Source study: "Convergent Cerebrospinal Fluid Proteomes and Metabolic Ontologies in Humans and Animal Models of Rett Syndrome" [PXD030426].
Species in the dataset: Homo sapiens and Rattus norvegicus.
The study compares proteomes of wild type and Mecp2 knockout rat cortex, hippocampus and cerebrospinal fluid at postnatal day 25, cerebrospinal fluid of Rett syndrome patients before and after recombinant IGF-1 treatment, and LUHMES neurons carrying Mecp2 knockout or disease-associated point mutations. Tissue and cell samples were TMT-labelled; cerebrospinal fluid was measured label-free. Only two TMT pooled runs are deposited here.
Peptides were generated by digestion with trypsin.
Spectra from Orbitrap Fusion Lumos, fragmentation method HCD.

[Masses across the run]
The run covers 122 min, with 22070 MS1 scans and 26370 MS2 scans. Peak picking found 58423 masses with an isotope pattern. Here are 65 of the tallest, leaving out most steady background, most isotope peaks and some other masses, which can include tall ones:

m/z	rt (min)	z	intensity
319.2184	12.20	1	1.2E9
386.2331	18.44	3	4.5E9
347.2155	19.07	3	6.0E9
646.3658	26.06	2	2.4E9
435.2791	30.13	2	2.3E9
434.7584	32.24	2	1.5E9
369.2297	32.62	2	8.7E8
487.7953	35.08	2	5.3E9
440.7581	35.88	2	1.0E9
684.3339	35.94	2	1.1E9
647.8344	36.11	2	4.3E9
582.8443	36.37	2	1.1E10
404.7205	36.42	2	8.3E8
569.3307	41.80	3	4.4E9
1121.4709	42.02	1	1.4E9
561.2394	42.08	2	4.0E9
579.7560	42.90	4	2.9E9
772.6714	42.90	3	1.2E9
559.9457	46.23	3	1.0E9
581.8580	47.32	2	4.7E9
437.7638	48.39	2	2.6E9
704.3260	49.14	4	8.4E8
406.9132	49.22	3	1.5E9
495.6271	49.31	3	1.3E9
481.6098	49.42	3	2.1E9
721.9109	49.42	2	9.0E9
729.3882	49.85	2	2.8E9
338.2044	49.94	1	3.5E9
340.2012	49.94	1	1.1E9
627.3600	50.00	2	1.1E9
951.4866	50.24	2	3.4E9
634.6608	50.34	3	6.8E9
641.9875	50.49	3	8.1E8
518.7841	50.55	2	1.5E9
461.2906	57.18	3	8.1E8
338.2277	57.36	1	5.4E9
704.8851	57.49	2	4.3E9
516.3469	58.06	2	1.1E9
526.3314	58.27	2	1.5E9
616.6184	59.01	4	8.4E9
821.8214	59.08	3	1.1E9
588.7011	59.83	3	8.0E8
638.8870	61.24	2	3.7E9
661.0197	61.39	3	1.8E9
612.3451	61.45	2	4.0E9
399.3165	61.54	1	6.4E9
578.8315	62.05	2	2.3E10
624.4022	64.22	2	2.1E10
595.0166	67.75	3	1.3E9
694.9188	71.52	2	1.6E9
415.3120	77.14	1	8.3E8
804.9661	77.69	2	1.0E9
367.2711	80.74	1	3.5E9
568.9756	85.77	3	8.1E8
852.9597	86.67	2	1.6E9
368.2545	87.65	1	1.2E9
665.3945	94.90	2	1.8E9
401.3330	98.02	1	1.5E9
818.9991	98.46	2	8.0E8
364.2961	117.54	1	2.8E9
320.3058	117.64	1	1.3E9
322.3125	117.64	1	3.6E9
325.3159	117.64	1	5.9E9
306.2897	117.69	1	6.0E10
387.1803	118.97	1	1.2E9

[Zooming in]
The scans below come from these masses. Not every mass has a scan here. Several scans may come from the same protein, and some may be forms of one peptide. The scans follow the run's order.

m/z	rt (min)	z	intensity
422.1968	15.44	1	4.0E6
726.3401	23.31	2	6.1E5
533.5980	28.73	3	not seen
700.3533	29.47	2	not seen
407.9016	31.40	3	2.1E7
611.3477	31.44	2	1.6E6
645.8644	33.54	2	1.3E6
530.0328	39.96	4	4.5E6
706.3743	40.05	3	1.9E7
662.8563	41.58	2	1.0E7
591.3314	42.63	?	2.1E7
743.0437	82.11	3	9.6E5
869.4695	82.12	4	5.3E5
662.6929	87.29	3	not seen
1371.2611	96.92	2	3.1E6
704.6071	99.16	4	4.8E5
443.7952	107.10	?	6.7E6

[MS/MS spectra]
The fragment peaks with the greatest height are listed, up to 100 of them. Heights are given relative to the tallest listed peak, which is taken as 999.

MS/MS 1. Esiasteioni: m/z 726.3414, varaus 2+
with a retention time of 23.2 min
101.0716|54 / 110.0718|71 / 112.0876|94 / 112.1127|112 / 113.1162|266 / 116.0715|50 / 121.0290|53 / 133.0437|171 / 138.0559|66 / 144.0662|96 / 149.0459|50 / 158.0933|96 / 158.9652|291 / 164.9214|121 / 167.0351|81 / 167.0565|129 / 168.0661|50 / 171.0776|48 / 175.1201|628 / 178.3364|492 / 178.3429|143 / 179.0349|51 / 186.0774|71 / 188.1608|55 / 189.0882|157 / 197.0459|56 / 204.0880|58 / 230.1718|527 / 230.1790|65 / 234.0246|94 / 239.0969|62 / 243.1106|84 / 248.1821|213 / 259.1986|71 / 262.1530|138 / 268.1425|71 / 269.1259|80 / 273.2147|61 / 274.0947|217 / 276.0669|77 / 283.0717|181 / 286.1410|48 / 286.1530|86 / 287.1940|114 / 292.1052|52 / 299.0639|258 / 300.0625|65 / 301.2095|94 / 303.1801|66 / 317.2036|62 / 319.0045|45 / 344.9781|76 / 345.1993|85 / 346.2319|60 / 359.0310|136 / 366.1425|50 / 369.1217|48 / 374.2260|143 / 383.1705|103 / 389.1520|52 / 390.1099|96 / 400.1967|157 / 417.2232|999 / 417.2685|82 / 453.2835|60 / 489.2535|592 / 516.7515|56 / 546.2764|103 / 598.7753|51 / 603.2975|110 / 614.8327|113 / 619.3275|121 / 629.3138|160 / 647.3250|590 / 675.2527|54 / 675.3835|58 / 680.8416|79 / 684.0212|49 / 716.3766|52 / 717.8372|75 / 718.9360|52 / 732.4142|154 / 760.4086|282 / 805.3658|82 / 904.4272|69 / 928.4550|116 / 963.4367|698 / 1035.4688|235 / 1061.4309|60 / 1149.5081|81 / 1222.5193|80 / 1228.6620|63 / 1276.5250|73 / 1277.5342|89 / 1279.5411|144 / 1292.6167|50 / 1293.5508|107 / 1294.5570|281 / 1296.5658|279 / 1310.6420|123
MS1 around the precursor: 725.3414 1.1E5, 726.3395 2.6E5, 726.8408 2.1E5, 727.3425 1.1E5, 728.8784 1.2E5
Fragment annotation: y1 +R = 175.12, y2 +Q = 303.18, y3 +N = 417.22, y6 +IC[Carbamidomethyl]D = 805.37, y8 +GT = 963.44, b1 +[TMT6plex]-G = 287.19, b2 +S = 374.23, b3 +N[Deamidated] = 489.25, b4 +G = 546.28, b5 +T = 647.33, b6 +I = 760.41, b8 +C[Carbamidomethyl]D = 1035.47, b9 +N = 1149.51, y1-NH3 = 158.09, y2-NH3 = 286.15, y3-NH3 = 400.20, y5-NH3 = 675.25, y9-NH3 = 1061.43, b5-H2O = 629.31, a1 = 259.20, a2 = 346.23, a5 = 619.33, a6 = 732.41, precursor-NH3++ = 717.84, internal-IC[Carbamidomethyl]D = 389.15, internal-C[Carbamidomethyl]DN = 390.11, Imm-Q = 101.07, Imm-R-NH3 = 112.09, Imm-C(cam) = 133.04, whole tag = 230.17
ID: [TMT6plex]-GSN[Deamidated]GTIC[Carbamidomethyl]DNQR, probability 0.99

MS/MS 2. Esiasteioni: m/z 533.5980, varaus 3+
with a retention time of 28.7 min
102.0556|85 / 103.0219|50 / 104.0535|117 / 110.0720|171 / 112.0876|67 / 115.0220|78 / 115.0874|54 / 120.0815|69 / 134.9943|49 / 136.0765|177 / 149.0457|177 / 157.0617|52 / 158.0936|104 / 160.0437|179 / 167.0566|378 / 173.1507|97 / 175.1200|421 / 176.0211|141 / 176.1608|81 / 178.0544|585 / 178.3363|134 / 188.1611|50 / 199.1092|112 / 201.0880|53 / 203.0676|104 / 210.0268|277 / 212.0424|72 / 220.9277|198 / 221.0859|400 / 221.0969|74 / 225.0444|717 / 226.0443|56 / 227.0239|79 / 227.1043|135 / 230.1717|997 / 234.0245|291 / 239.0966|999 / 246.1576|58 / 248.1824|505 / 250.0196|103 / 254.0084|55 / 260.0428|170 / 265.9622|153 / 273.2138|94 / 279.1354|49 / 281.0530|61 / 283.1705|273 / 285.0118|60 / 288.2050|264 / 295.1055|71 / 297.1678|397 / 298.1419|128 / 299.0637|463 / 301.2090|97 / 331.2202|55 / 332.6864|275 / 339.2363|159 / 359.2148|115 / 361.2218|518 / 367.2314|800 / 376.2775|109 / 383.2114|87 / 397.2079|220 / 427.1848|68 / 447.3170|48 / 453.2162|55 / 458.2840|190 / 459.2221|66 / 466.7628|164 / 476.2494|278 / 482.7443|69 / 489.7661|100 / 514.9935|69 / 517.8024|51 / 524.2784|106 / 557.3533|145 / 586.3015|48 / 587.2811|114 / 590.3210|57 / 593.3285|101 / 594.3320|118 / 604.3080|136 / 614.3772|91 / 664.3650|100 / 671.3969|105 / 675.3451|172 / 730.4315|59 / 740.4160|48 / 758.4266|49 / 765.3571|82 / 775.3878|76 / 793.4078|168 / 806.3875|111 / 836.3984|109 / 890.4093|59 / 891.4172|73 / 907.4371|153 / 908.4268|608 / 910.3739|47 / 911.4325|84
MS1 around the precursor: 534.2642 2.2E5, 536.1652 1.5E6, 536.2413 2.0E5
Fragment annotation: y1 +R = 175.12, y3 +SV = 361.22, y4 +N[Deamidated] = 476.25, y5 +Q = 604.31, y6 +A = 675.35, y7 +M = 806.39, b1 +[TMT6plex]-H = 367.23, b3 +PE = 593.33, b3++ = 297.17, b4 +A = 664.37, b4++ = 332.69, b5 +E = 793.41, b5++ = 397.21, y1-NH3 = 158.09, y4-NH3 = 459.22, y5-H2O = 586.30, y5-NH3 = 587.28, a1 = 339.24, internal-PEA = 298.14, internal-PEAE = 427.18, Imm-E = 102.06, Imm-M = 104.05, Imm-H = 110.07, Imm-R-NH3 = 112.09, whole tag = 230.17
ID: [TMT6plex]-HPEAEMAQN[Deamidated]SVR, probability 0.99

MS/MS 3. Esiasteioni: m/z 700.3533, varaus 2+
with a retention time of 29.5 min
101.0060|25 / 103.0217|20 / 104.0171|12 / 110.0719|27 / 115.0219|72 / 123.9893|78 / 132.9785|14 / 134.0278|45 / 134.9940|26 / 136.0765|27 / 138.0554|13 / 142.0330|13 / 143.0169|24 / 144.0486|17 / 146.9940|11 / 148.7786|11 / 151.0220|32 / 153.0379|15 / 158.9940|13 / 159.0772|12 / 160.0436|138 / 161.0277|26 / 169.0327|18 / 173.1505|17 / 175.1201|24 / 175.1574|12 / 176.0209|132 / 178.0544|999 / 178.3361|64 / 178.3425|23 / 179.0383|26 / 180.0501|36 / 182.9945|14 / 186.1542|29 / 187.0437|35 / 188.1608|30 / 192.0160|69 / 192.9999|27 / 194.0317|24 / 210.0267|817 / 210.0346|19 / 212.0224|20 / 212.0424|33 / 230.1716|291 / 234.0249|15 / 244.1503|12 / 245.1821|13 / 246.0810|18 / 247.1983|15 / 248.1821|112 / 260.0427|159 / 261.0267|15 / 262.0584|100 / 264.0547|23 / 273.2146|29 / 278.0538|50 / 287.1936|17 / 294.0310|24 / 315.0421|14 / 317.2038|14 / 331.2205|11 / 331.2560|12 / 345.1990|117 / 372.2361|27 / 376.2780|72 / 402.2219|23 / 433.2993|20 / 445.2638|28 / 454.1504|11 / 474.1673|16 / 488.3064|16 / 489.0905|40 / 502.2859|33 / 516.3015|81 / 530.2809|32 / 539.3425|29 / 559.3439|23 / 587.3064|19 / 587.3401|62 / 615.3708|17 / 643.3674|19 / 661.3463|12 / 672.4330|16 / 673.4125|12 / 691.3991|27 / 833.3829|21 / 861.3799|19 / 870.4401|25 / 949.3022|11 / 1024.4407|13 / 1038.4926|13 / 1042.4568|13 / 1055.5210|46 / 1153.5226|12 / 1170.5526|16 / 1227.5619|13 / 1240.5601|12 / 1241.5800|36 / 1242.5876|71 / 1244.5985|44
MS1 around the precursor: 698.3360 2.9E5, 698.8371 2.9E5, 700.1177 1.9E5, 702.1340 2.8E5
Fragment annotation: y1 +K[TMT6plex] = 376.28, y2 +Y = 539.34, y5 +GNC[Carbamidomethyl] = 870.44, y7 +GQ = 1055.52, b1 +[TMT6plex]-N[Deamidated] = 345.20, b2 +G = 402.22, b3 +Q = 530.28, b4 +G = 587.31, b6 +NC[Carbamidomethyl] = 861.38, b7 +Y = 1024.44, y7-NH3 = 1038.49, a1 = 317.20, a3 = 502.29, a6 = 833.38, Imm-Y = 136.08, whole tag = 230.17
ID: [TMT6plex]-N[Deamidated]GQGNC[Carbamidomethyl]YK[TMT6plex], probability 0.65; else another sequence or form, probability 0.35

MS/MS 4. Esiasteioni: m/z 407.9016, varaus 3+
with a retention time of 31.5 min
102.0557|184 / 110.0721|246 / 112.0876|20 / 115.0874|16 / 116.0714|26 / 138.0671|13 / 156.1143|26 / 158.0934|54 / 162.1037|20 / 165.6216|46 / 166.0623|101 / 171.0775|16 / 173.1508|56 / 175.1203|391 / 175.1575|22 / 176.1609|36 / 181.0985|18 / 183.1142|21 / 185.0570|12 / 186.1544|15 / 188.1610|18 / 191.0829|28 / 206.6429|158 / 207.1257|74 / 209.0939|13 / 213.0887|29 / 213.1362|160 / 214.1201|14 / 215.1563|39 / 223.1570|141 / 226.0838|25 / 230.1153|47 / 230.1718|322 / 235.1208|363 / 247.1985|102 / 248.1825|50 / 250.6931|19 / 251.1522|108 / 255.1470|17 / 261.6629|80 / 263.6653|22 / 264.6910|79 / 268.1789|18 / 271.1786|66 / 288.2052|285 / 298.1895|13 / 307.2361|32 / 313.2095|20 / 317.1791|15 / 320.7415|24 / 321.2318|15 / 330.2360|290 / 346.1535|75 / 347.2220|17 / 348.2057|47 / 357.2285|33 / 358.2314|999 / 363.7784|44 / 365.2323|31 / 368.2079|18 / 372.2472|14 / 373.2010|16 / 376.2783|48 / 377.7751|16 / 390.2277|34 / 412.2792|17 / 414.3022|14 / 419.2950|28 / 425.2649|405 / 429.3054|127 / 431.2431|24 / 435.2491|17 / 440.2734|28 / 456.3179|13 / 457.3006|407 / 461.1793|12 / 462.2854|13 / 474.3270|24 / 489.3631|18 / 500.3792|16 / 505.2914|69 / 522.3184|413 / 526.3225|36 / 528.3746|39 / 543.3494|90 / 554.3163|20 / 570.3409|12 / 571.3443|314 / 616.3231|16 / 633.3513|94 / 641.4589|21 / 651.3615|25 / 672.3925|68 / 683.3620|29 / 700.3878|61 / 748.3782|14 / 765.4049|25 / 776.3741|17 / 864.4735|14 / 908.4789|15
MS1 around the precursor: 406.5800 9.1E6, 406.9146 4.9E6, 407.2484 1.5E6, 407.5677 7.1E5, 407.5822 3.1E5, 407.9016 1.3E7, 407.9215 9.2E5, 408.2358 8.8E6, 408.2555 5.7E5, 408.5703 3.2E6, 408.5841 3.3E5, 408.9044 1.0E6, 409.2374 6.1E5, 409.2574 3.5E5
Fragment annotation: y1 +R = 175.12, y2 +I = 288.21, y3 +H = 425.26, y3++ = 213.14, y4 +P = 522.32, y4++ = 261.66, y5 +E = 651.36, y6 +N = 765.40, y7 +V = 864.47, b1 +[TMT6plex]-Q = 358.23, b2 +V = 457.30, b3 +N = 571.34, b4 +E = 700.39, y1-NH3 = 158.09, y2-NH3 = 271.18, y4-NH3 = 505.29, y5-H2O = 633.35, y5-H2O++ = 317.18, y6-NH3 = 748.38, b2-NH3 = 440.27, b3-NH3 = 554.32, b4-NH3 = 683.36, a1 = 330.24, a2 = 429.31, a3 = 543.35, a4 = 672.39, internal-PH-CO = 207.13, internal-VN = 214.12, internal-HI-CO = 223.16, internal-PH = 235.12, internal-HI = 251.15, internal-PHI = 348.21, Imm-E = 102.06, Imm-H = 110.07, Imm-R-NH3 = 112.09, whole tag = 230.17
ID: [TMT6plex]-QVNEPHIR, probability 0.99

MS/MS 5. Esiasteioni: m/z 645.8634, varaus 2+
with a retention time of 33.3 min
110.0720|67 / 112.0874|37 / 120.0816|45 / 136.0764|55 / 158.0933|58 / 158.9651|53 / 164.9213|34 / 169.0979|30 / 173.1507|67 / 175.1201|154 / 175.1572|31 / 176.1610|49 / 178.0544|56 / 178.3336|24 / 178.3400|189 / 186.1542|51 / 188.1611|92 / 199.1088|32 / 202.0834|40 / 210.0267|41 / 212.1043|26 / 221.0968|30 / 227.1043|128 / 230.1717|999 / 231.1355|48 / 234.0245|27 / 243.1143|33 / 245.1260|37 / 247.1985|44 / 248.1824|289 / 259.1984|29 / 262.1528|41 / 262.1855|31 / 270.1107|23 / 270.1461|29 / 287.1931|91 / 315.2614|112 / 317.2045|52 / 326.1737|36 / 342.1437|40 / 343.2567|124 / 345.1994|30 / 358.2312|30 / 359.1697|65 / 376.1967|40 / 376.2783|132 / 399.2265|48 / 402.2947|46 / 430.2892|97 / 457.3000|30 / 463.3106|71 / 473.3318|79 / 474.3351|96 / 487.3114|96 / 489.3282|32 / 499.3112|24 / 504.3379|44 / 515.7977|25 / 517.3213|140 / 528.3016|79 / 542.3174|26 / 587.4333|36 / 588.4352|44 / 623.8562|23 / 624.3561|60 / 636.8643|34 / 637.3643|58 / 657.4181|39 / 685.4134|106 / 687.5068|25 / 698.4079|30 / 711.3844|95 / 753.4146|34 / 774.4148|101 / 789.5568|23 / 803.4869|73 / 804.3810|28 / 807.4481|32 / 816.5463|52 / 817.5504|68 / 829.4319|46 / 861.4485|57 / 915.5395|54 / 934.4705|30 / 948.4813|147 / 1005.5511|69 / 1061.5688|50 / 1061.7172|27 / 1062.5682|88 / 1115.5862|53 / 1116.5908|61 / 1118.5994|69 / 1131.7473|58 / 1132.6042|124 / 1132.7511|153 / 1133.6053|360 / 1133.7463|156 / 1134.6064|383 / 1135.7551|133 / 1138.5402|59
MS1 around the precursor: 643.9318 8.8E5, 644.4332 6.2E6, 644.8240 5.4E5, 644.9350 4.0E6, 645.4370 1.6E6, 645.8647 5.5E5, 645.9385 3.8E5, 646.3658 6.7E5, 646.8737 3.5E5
Fragment annotation: y1 +R = 175.12, y2 +S = 262.15, y3 +N = 376.20, y7 = 774.41, y8 +S = 861.45, y9 +S = 948.48, b1 +[TMT6plex]-L = 343.26, b2 +S = 430.29, b3 +S = 517.32, b7 = 915.54, y1-NH3 = 158.09, y2-NH3 = 245.13, y3-NH3 = 359.17, b3-H2O = 499.31, a1 = 315.26, a2 = 402.29, a3 = 489.33, precursor-H2O++ = 636.86, Imm-R-NH3 = 112.09, whole tag = 230.17
ID: [TMT6plex]-LSSP[Oxidation]ATLNSR, probability 0.40; else another sequence or form, probability 0.60

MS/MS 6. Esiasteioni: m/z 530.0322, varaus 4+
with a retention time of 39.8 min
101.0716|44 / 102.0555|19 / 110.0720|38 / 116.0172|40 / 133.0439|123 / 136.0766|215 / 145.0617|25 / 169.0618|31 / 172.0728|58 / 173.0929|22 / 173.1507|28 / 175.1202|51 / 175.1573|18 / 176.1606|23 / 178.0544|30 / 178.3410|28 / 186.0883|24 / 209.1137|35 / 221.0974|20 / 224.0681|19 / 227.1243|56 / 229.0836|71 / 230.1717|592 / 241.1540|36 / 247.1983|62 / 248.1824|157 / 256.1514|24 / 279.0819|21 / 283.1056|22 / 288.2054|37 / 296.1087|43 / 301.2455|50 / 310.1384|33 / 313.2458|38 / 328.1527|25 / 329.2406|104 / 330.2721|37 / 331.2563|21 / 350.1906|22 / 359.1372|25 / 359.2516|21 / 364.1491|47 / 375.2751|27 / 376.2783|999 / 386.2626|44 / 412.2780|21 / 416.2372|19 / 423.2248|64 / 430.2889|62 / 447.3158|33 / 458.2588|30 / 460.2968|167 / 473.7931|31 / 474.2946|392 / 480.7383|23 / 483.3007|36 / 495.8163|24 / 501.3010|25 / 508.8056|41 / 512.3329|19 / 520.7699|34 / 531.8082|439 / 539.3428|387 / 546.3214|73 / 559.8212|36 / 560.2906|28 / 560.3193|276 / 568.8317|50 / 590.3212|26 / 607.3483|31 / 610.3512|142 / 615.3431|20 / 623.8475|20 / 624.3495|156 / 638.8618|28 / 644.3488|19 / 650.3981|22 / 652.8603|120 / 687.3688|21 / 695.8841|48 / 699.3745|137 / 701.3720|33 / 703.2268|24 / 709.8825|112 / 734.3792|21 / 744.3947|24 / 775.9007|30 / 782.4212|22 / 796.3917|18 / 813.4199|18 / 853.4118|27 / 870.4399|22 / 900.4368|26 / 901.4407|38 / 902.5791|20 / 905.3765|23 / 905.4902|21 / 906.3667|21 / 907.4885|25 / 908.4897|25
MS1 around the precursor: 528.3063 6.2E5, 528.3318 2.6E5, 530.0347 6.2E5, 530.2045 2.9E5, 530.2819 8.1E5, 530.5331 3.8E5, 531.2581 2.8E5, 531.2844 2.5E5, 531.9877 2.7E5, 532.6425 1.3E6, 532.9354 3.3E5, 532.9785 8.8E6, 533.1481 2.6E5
Fragment annotation: y1 +K[TMT6plex] = 376.28, y2 +Y = 539.34, y3 +C[Carbamidomethyl] = 699.37, y3++ = 350.19, y4 +N = 813.42, y5 +G = 870.44, b1 +[TMT6plex]-V = 329.24, b2 +T = 430.29, b3 +C[Carbamidomethyl] = 590.32, b4++ +K[TMT6plex] = 474.29, b5++ +N[Deamidated] = 531.81, b6++ +G = 560.32, b7++ +Q = 624.35, b8++ +G = 652.86, b9++ +N = 709.88, y1-NH3 = 359.25, y4-NH3 = 796.39, y5-NH3 = 853.41, b2-H2O = 412.28, b7-H2O++ = 615.34, b8-NH3++ = 644.35, b9-NH3++ = 701.37, a1 = 301.25, internal-GN = 172.07, internal-GQ = 186.09, internal-TC[Carbamidomethyl]K[TMT6plex]N[Deamidated] = 734.38, Imm-Q = 101.07, Imm-C(cam) = 133.04, Imm-Y = 136.08, whole tag = 230.17
ID: [TMT6plex]-VTC[Carbamidomethyl]K[TMT6plex]N[Deamidated]GQGNC[Carbamidomethyl]YK[TMT6plex], probability 0.99

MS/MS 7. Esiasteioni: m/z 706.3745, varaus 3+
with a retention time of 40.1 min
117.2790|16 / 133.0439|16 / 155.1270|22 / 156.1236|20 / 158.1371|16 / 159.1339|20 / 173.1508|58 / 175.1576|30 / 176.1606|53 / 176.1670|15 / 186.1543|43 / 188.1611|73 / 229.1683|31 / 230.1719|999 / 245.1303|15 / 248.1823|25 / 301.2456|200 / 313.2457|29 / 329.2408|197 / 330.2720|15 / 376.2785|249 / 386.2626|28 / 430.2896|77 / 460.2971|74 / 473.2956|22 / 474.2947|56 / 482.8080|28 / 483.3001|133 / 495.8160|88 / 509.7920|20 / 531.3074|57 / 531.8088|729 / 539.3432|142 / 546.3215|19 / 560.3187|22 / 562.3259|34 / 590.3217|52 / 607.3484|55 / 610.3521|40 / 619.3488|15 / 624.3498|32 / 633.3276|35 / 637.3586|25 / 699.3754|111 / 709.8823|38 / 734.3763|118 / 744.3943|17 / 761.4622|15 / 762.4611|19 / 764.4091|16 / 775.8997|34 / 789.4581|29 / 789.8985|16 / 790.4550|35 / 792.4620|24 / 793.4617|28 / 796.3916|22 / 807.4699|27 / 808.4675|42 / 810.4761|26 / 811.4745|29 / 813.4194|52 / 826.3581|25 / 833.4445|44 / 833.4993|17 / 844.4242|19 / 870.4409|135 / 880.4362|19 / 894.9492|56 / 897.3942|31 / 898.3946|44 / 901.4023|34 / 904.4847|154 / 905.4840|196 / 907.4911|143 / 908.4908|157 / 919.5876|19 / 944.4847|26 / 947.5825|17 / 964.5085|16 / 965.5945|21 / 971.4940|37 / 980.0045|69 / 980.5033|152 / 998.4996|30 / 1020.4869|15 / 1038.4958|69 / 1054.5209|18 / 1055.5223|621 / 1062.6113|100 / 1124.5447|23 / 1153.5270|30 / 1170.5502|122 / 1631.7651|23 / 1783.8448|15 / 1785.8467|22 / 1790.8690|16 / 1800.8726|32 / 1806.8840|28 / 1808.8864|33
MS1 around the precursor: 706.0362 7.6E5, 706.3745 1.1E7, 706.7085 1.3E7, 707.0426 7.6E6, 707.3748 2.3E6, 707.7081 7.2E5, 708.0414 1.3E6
Same neutral mass as scan 6, at another charge and at about the same time. Recurring here: scan 6's b6++, b7++, b9++, y1, y2, y3, y4 and y5.
Fragment annotation: y1 +K[TMT6plex] = 376.28, y2 +Y = 539.34, y3 +C[Carbamidomethyl] = 699.38, y4 +N = 813.42, y5 +G = 870.44, y6 +Q = 998.50, y7 +G = 1055.52, y8 +N[Deamidated] = 1170.55, y9++ +K[TMT6plex] = 764.41, y10++ +C[Carbamidomethyl] = 844.42, y11++ +T = 894.95, b1 +[TMT6plex]-V = 329.24, b2 +T = 430.29, b3 +C[Carbamidomethyl] = 590.32, b4 +K[TMT6plex] = 947.58, b4++ = 474.29, b5 +N[Deamidated] = 1062.61, b5++ = 531.81, b6++ +G = 560.32, b7++ +Q = 624.35, b9++ +GN = 709.88, b10++ +C[Carbamidomethyl] = 789.90, y4-NH3 = 796.39, y7-NH3 = 1038.50, y8-NH3 = 1153.53, a1 = 301.25, a3 = 562.33, a4 = 919.59, internal-K[TMT6plex]N[Deamidated] = 473.30, internal-TC[Carbamidomethyl]K[TMT6plex] = 619.35, internal-C[Carbamidomethyl]K[TMT6plex]N[Deamidated] = 633.33, internal-TC[Carbamidomethyl]K[TMT6plex]N[Deamidated] = 734.38, Imm-C(cam) = 133.04, whole tag = 230.17
ID: [TMT6plex]-VTC[Carbamidomethyl]K[TMT6plex]N[Deamidated]GQGNC[Carbamidomethyl]YK[TMT6plex], probability 0.99

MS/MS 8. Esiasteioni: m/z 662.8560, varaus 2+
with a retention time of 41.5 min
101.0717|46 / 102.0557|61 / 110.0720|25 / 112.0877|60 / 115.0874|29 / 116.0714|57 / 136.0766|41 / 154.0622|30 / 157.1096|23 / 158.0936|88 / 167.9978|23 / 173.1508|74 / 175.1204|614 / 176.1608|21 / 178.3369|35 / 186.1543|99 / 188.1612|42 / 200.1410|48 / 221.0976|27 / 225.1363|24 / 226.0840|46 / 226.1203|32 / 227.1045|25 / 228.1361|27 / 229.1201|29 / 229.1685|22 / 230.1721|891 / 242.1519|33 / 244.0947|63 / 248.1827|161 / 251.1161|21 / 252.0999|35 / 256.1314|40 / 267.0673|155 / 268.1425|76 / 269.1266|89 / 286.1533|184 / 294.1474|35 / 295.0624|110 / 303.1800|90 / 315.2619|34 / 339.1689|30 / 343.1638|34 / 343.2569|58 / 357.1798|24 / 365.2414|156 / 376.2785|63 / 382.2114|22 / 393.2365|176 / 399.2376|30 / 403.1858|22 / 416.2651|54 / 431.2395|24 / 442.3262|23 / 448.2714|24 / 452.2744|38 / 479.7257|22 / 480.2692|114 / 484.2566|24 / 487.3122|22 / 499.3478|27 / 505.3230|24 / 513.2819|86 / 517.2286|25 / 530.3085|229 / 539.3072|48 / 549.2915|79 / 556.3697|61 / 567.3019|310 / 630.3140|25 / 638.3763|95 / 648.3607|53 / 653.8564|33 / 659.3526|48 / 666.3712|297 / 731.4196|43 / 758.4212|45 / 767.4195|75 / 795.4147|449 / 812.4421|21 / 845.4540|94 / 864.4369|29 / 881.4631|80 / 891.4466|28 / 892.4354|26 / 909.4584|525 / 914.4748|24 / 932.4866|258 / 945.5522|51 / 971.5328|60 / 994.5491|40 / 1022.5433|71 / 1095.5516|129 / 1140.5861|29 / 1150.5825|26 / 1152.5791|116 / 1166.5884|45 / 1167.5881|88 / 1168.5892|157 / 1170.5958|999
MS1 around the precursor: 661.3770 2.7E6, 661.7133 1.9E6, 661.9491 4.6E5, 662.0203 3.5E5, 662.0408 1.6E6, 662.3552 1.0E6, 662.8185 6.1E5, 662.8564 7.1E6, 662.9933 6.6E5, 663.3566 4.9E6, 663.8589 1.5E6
Fragment annotation: y1 +R = 175.12, y2 +Q = 303.18, y3 +I = 416.27, y4 +N = 530.31, y5 +E = 659.35, y6 +V = 758.42, y7 +S = 845.45, y8 +S = 932.49, b1 +[TMT6plex]-Y = 393.24, b2 +S = 480.27, b3 +S = 567.30, b4 +V = 666.37, b5 +E = 795.41, b6 +N = 909.46, b7 +I = 1022.54, y1-H2O = 157.11, y1-NH3 = 158.09, y2-NH3 = 286.15, y3-NH3 = 399.24, y4-NH3 = 513.28, y8-H2O = 914.47, b3-H2O = 549.29, b4-H2O = 648.36, b6-H2O = 891.45, b6-NH3 = 892.44, a1 = 365.24, a2 = 452.27, a3 = 539.31, a4 = 638.38, a5 = 767.42, a6 = 881.46, a7 = 994.55, precursor-H2O++ = 653.86, internal-NI-CO = 200.14, internal-EN-H2O = 226.08, internal-NI = 228.14, internal-VE = 229.12, internal-IQ = 242.15, internal-EN = 244.09, internal-ENI-H2O = 339.17, internal-VEN = 343.16, internal-ENI = 357.18, internal-SSVE = 403.19, Imm-Q = 101.07, Imm-E = 102.06, Imm-R-NH3 = 112.09, Imm-Y = 136.08, whole tag = 230.17
ID: [TMT6plex]-YSSVENIQR, probability 0.99

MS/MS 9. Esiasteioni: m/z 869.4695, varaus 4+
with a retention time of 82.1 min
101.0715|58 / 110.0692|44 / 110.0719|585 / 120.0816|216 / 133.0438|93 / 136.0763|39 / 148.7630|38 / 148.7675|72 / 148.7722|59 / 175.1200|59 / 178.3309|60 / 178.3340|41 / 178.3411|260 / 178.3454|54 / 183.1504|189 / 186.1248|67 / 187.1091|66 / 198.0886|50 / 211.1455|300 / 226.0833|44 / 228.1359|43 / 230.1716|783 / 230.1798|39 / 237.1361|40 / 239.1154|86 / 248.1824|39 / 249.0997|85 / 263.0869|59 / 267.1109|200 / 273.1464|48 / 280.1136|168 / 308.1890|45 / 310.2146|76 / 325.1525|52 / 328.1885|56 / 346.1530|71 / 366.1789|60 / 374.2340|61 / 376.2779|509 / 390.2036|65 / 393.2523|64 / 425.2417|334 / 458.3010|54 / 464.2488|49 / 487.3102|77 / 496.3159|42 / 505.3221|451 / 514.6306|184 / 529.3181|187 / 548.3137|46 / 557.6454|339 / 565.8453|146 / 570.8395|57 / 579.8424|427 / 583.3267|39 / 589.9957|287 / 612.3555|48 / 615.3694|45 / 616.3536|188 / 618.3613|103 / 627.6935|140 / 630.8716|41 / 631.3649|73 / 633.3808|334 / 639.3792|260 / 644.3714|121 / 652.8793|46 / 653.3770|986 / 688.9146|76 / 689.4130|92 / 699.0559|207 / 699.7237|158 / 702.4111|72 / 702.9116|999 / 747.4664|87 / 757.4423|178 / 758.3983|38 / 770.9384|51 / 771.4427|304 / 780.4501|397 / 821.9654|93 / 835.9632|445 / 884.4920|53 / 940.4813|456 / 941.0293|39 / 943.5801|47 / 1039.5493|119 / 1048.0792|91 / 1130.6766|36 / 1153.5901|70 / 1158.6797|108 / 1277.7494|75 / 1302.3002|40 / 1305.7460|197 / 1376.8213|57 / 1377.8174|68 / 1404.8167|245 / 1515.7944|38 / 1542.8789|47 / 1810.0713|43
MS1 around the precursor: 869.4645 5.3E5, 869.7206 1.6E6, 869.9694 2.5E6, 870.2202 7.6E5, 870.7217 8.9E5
Fragment annotation: y1 +K[TMT6plex] = 376.28, y2 +E = 505.32, y3 +Q = 633.38, y4 +F = 780.45, y5 +C[Carbamidomethyl] = 940.48, y6 +V = 1039.55, y7 +N = 1153.59, b1 +[TMT6plex]-C[Carbamidomethyl] = 390.20, b2 +K[TMT6plex] = 747.47, b2++ = 374.23, b4 +PV = 943.58, b5++ +N = 529.32, b6 +T = 1158.68, b6++ = 579.84, b7 +F = 1305.75, b7++ = 653.38, b8 +V = 1404.82, b8++ = 702.91, b9++ +H = 771.44, b9+++ = 514.63, b10++ +E = 835.96, b10+++ = 557.65, b11++ +P = 884.49, b11+++ = 590.00, b12++ +L = 941.03, b12+++ = 627.69, b14++ +VD = 1048.08, b14+++ = 699.06, y2-H2O = 487.31, y3-H2O = 615.37, y3-NH3 = 616.35, y3-H2O++ = 308.19, b6-H2O++ = 570.84, b7-H2O++ = 644.37, a6 = 1130.68, a7 = 1277.75, a8 = 1376.82, internal-PL-CO = 183.15, internal-PL = 211.15, internal-VQ = 228.14, internal-VH = 237.14, internal-HE-CO = 239.12, internal-HE-H2O = 249.10, internal-HE = 267.11, internal-PLV = 310.21, internal-LVD = 328.19, internal-VHE = 366.18, internal-PLVD = 425.24, Imm-Q = 101.07, Imm-H = 110.07, Imm-F = 120.08, Imm-C(cam) = 133.04, whole tag = 230.17, a8 isotope = 1377.82
ID: [TMT6plex]-C[Carbamidomethyl]K[TMT6plex]PVNTFVHEPLVDVQNVC[Carbamidomethyl]FQEK[TMT6plex], probability 0.99

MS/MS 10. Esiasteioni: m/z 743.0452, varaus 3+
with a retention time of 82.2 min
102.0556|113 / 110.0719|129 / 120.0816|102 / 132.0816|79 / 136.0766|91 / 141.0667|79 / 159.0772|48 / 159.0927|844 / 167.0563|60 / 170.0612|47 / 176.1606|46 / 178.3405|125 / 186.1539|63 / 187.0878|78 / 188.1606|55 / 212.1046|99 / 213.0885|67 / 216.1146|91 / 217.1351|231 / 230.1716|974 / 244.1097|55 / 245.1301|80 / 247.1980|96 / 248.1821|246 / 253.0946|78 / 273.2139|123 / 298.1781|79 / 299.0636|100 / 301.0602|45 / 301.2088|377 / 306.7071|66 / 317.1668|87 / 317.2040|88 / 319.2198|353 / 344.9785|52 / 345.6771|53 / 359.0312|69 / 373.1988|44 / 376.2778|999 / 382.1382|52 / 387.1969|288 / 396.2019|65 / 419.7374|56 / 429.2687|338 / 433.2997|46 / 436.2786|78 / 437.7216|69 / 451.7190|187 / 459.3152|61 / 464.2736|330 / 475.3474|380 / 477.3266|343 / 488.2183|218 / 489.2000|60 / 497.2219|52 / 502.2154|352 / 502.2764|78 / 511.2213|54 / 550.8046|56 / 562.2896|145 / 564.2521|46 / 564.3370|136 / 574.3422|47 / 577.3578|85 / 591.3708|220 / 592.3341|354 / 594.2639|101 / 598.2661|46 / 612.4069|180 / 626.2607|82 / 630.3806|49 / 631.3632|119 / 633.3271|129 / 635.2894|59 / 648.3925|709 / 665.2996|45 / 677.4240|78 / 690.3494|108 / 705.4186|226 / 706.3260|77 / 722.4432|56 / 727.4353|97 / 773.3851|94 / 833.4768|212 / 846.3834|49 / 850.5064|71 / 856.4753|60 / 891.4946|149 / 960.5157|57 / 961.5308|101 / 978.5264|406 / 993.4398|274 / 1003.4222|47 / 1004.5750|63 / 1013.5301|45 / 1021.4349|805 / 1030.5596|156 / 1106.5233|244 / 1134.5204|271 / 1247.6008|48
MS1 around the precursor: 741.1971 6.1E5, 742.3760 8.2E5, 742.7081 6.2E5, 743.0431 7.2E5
Fragment annotation: y1 +K[TMT6plex] = 376.28, y2 +T = 477.33, y3 +N = 591.37, y4 +G = 648.39, y6 +GW = 891.49, y7 +S = 978.53, b1 +[TMT6plex]-S = 317.20, b4 +CAA = 562.29, b5 +A = 633.33, b6 +G = 690.35, y2-H2O = 459.32, y3-NH3 = 574.34, y4-H2O = 630.38, y4-NH3 = 631.36, y7-H2O = 960.52, b7-H2O = 773.39, Imm-E = 102.06, Imm-W = 159.09, whole tag = 230.17
ID: [TMT6plex]-SCAAAGTECLISGWGNTK[TMT6plex], probability 0.99

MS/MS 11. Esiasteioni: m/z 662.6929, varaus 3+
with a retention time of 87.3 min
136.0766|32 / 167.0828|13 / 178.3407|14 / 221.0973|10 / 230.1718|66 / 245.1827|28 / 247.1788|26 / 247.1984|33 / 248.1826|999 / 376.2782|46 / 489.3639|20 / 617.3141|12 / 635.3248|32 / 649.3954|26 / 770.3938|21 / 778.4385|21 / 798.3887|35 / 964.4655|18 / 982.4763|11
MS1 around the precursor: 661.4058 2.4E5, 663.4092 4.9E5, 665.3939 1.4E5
Fragment annotation: y1 +K[TMT6plex] = 376.28, y2 +L = 489.36, y2++ = 245.18, y3 +C[Carbamidomethyl] = 649.40, y4 +Q[Deamidated] = 778.44, b5 = 635.32, b6 +Y = 798.39, b8 +PS = 982.48, b5-H2O = 617.31, b8-H2O = 964.47, a6 = 770.39, Imm-Y = 136.08, whole tag = 230.17
ID: [TMT6plex]-SSGSSYPSLLQ[Deamidated]C[Carbamidomethyl]LK[TMT6plex], probability 0.98

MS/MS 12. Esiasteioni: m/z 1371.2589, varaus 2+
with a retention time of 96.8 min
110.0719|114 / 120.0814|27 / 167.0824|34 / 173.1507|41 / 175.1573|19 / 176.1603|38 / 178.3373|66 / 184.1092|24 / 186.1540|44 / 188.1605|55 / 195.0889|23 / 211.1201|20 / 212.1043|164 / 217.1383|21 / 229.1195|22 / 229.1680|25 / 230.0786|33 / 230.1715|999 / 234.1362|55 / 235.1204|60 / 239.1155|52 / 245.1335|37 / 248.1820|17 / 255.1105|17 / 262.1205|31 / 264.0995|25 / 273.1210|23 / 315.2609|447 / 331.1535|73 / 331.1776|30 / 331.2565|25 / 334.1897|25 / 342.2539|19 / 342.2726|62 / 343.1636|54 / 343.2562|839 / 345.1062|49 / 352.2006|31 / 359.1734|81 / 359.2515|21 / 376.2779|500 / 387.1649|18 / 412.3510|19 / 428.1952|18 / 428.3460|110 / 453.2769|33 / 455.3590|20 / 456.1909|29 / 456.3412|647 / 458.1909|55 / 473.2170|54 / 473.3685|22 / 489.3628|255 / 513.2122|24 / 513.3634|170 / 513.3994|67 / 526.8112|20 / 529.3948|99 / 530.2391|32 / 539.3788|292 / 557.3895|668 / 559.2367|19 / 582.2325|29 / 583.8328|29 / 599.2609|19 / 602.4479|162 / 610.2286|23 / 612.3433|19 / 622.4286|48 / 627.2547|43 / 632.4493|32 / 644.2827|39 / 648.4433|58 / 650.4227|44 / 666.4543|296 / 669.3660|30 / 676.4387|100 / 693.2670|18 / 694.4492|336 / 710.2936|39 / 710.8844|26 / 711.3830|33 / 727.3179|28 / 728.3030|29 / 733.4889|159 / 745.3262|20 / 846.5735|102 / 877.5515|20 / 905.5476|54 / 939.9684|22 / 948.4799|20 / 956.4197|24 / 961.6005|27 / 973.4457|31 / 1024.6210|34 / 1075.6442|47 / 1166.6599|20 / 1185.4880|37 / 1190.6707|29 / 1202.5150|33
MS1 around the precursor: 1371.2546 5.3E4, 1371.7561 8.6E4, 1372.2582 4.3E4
Fragment annotation: y1 +K[TMT6plex] = 376.28, y2 +I = 489.36, y3 +L = 602.45, y4 +M = 733.49, y5 +I = 846.57, y6 +D = 961.60, y7 +N = 1075.64, y8 +D = 1190.67, b1 +[TMT6plex]-I = 343.26, b2 +I = 456.34, b3 +T = 557.39, b4 +H = 694.45, b6 +PN = 905.55, b8 +FN = 1166.66, b10++ +GN = 669.37, b15++ = 948.48, y1-NH3 = 359.25, b3-H2O = 539.38, b4-H2O = 676.44, b11-H2O++ = 710.88, b11-NH3++ = 711.38, b15-NH3++ = 939.97, a1 = 315.26, a2 = 428.35, a3 = 529.39, a4 = 666.45, a6 = 877.55, internal-PN-CO = 184.11, internal-TH-CO = 211.12, internal-PN = 212.10, internal-IM-CO = 217.14, internal-LD = 229.12, internal-DN = 230.08, internal-HP = 235.12, internal-TH = 239.12, internal-IM = 245.13, internal-GNT-H2O = 255.11, internal-NF = 262.12, internal-GNT = 273.12, internal-ITH-H2O = 334.19, internal-LDN = 343.16, internal-DND = 345.11, internal-ITH = 352.20, internal-PNF = 359.17, internal-NGNT = 387.16, internal-LDND = 458.19, internal-PNFN = 473.22, internal-PNFNG = 530.24, internal-PNFNGN = 644.28, Imm-H = 110.07, Imm-F = 120.08, whole tag = 230.17
ID: [TMT6plex]-IITHPNFNGNTLDNDIMLIK[TMT6plex], probability 0.99

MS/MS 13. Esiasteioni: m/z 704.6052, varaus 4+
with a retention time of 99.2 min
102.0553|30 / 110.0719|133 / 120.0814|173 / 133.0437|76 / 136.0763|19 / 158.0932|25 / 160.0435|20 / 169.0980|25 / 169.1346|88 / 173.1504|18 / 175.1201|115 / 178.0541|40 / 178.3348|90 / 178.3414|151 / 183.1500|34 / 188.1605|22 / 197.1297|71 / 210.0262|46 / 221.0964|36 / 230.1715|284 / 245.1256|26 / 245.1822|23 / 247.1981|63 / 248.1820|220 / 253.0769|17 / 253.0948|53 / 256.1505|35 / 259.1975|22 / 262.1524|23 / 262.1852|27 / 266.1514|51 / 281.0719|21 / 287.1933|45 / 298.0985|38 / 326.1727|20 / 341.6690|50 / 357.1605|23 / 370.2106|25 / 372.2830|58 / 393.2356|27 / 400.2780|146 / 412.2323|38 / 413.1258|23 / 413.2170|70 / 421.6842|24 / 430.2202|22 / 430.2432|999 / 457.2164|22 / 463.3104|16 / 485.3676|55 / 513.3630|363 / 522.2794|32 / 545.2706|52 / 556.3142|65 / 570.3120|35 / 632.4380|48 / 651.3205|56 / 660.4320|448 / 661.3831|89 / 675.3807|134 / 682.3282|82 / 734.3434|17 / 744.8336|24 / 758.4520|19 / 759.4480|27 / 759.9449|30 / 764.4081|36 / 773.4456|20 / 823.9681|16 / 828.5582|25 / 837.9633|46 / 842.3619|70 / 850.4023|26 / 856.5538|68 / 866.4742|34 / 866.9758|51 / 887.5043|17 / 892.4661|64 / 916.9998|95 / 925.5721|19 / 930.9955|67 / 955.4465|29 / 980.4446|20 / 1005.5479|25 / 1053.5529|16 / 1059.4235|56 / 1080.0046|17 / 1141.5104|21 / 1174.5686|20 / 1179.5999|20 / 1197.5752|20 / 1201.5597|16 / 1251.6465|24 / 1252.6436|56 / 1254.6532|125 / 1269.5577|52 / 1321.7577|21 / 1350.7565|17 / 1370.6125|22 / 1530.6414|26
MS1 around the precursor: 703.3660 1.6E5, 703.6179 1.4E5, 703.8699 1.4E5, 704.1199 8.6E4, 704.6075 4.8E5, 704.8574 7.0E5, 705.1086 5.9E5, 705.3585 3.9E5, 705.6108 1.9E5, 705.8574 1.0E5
Fragment annotation: y1 +R = 175.12, y2 +S = 262.15, y4 +PA = 430.24, y5 +D = 545.27, y6 +H = 682.33, y6++ = 341.67, y7 +C[Carbamidomethyl] = 842.36, y7++ = 421.68, y8 +L = 955.45, y10 +GE = 1141.51, y13++ +PVE[Cation:Na] = 744.83, y17++ = 980.44, b1 +[TMT6plex]-G = 287.19, b2 +L = 400.28, b3 +L = 513.36, b4 +F = 660.43, b6 +PV = 856.55, y1-NH3 = 158.09, y2-NH3 = 245.13, y4-H2O = 412.23, y4-NH3 = 413.22, a1 = 259.20, a2 = 372.28, a3 = 485.37, a4 = 632.44, a6 = 828.56, internal-PA = 169.10, internal-PV-CO = 169.13, internal-PV = 197.13, internal-HD = 253.09, internal-C[Carbamidomethyl]H = 298.10, internal-PVC[Carbamidomethyl] = 357.16, internal-C[Carbamidomethyl]HD = 413.13, Imm-E = 102.06, Imm-H = 110.07, Imm-F = 120.08, Imm-C(cam) = 133.04, whole tag = 230.17
ID: [TMT6plex]-GLLFPVC[Carbamidomethyl]TPLPVEGELC[Carbamidomethyl]HDPASR plus a sodium ion in place of a proton (+21.982 Da), site not determined, probability 0.90

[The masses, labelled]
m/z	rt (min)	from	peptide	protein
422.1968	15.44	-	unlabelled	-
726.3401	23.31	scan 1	[TMT6plex]-GSN[Deamidated]GTIC[Carbamidomethyl]DNQR	DKK3
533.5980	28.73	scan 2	[TMT6plex]-HPEAEMAQN[Deamidated]SVR	JUP
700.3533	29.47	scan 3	[TMT6plex]-N[Deamidated]GQGNC[Carbamidomethyl]YK[TMT6plex] (uncertain)	RNASE1, if the peptide is right
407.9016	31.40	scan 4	[TMT6plex]-QVNEPHIR	COL6A1
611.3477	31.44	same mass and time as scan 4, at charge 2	[TMT6plex]-QVNEPHIR	COL6A1
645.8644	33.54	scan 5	[TMT6plex]-LSSP[Oxidation]ATLNSR (only a guess)	Trypsin (P00761) of Sus scrofa, a contaminant, if the peptide is right
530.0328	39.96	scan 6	[TMT6plex]-VTC[Carbamidomethyl]K[TMT6plex]N[Deamidated]GQGNC[Carbamidomethyl]YK[TMT6plex]	RNASE1
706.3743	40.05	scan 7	[TMT6plex]-VTC[Carbamidomethyl]K[TMT6plex]N[Deamidated]GQGNC[Carbamidomethyl]YK[TMT6plex]	RNASE1
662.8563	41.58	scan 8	[TMT6plex]-YSSVENIQR	JUP
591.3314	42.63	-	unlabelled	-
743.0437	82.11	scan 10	[TMT6plex]-SCAAAGTECLISGWGNTK[TMT6plex]	Trypsin (P00761) of Sus scrofa, a contaminant
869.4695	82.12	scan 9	[TMT6plex]-C[Carbamidomethyl]K[TMT6plex]PVNTFVHEPLVDVQNVC[Carbamidomethyl]FQEK[TMT6plex]	RNASE1
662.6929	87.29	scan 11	[TMT6plex]-SSGSSYPSLLQ[Deamidated]C[Carbamidomethyl]LK[TMT6plex]	Trypsin (P00761) of Sus scrofa, a contaminant
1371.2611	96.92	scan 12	[TMT6plex]-IITHPNFNGNTLDNDIMLIK[TMT6plex]	Trypsin (P00761) of Sus scrofa, a contaminant
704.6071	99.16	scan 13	[TMT6plex]-GLLFPVC[Carbamidomethyl]TPLPVEGELC[Carbamidomethyl]HDPASR with a sodium ion in place of a proton (+21.982 Da) (unlocalised)	DKK3
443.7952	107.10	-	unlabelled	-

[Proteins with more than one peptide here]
- Scans 1 and 13: 2 peptides of Dickkopf-related protein 3 (DKK3, Q9UBP4, Homo sapiens). These scans cover residues 202-212 and 225-247 of its 350 residues.
- Scans 2 and 8: 2 peptides of Junction plakoglobin (JUP, P14923, Homo sapiens). These scans cover residues 466-477 and 594-602 of its 745 residues.
- Scans 6, 7 and 9: 2 peptides of Ribonuclease pancreatic (RNASE1, P07998, Homo sapiens). These scans cover residues 68-102 of its 156 residues. Scan 3 may belong here too.
- Scans 10, 11 and 12: 3 peptides of Trypsin (P00761, Sus scrofa), a common contaminant. These scans cover residues 78-97 and 116-147 of its 231 residues. Scan 5 may belong here too.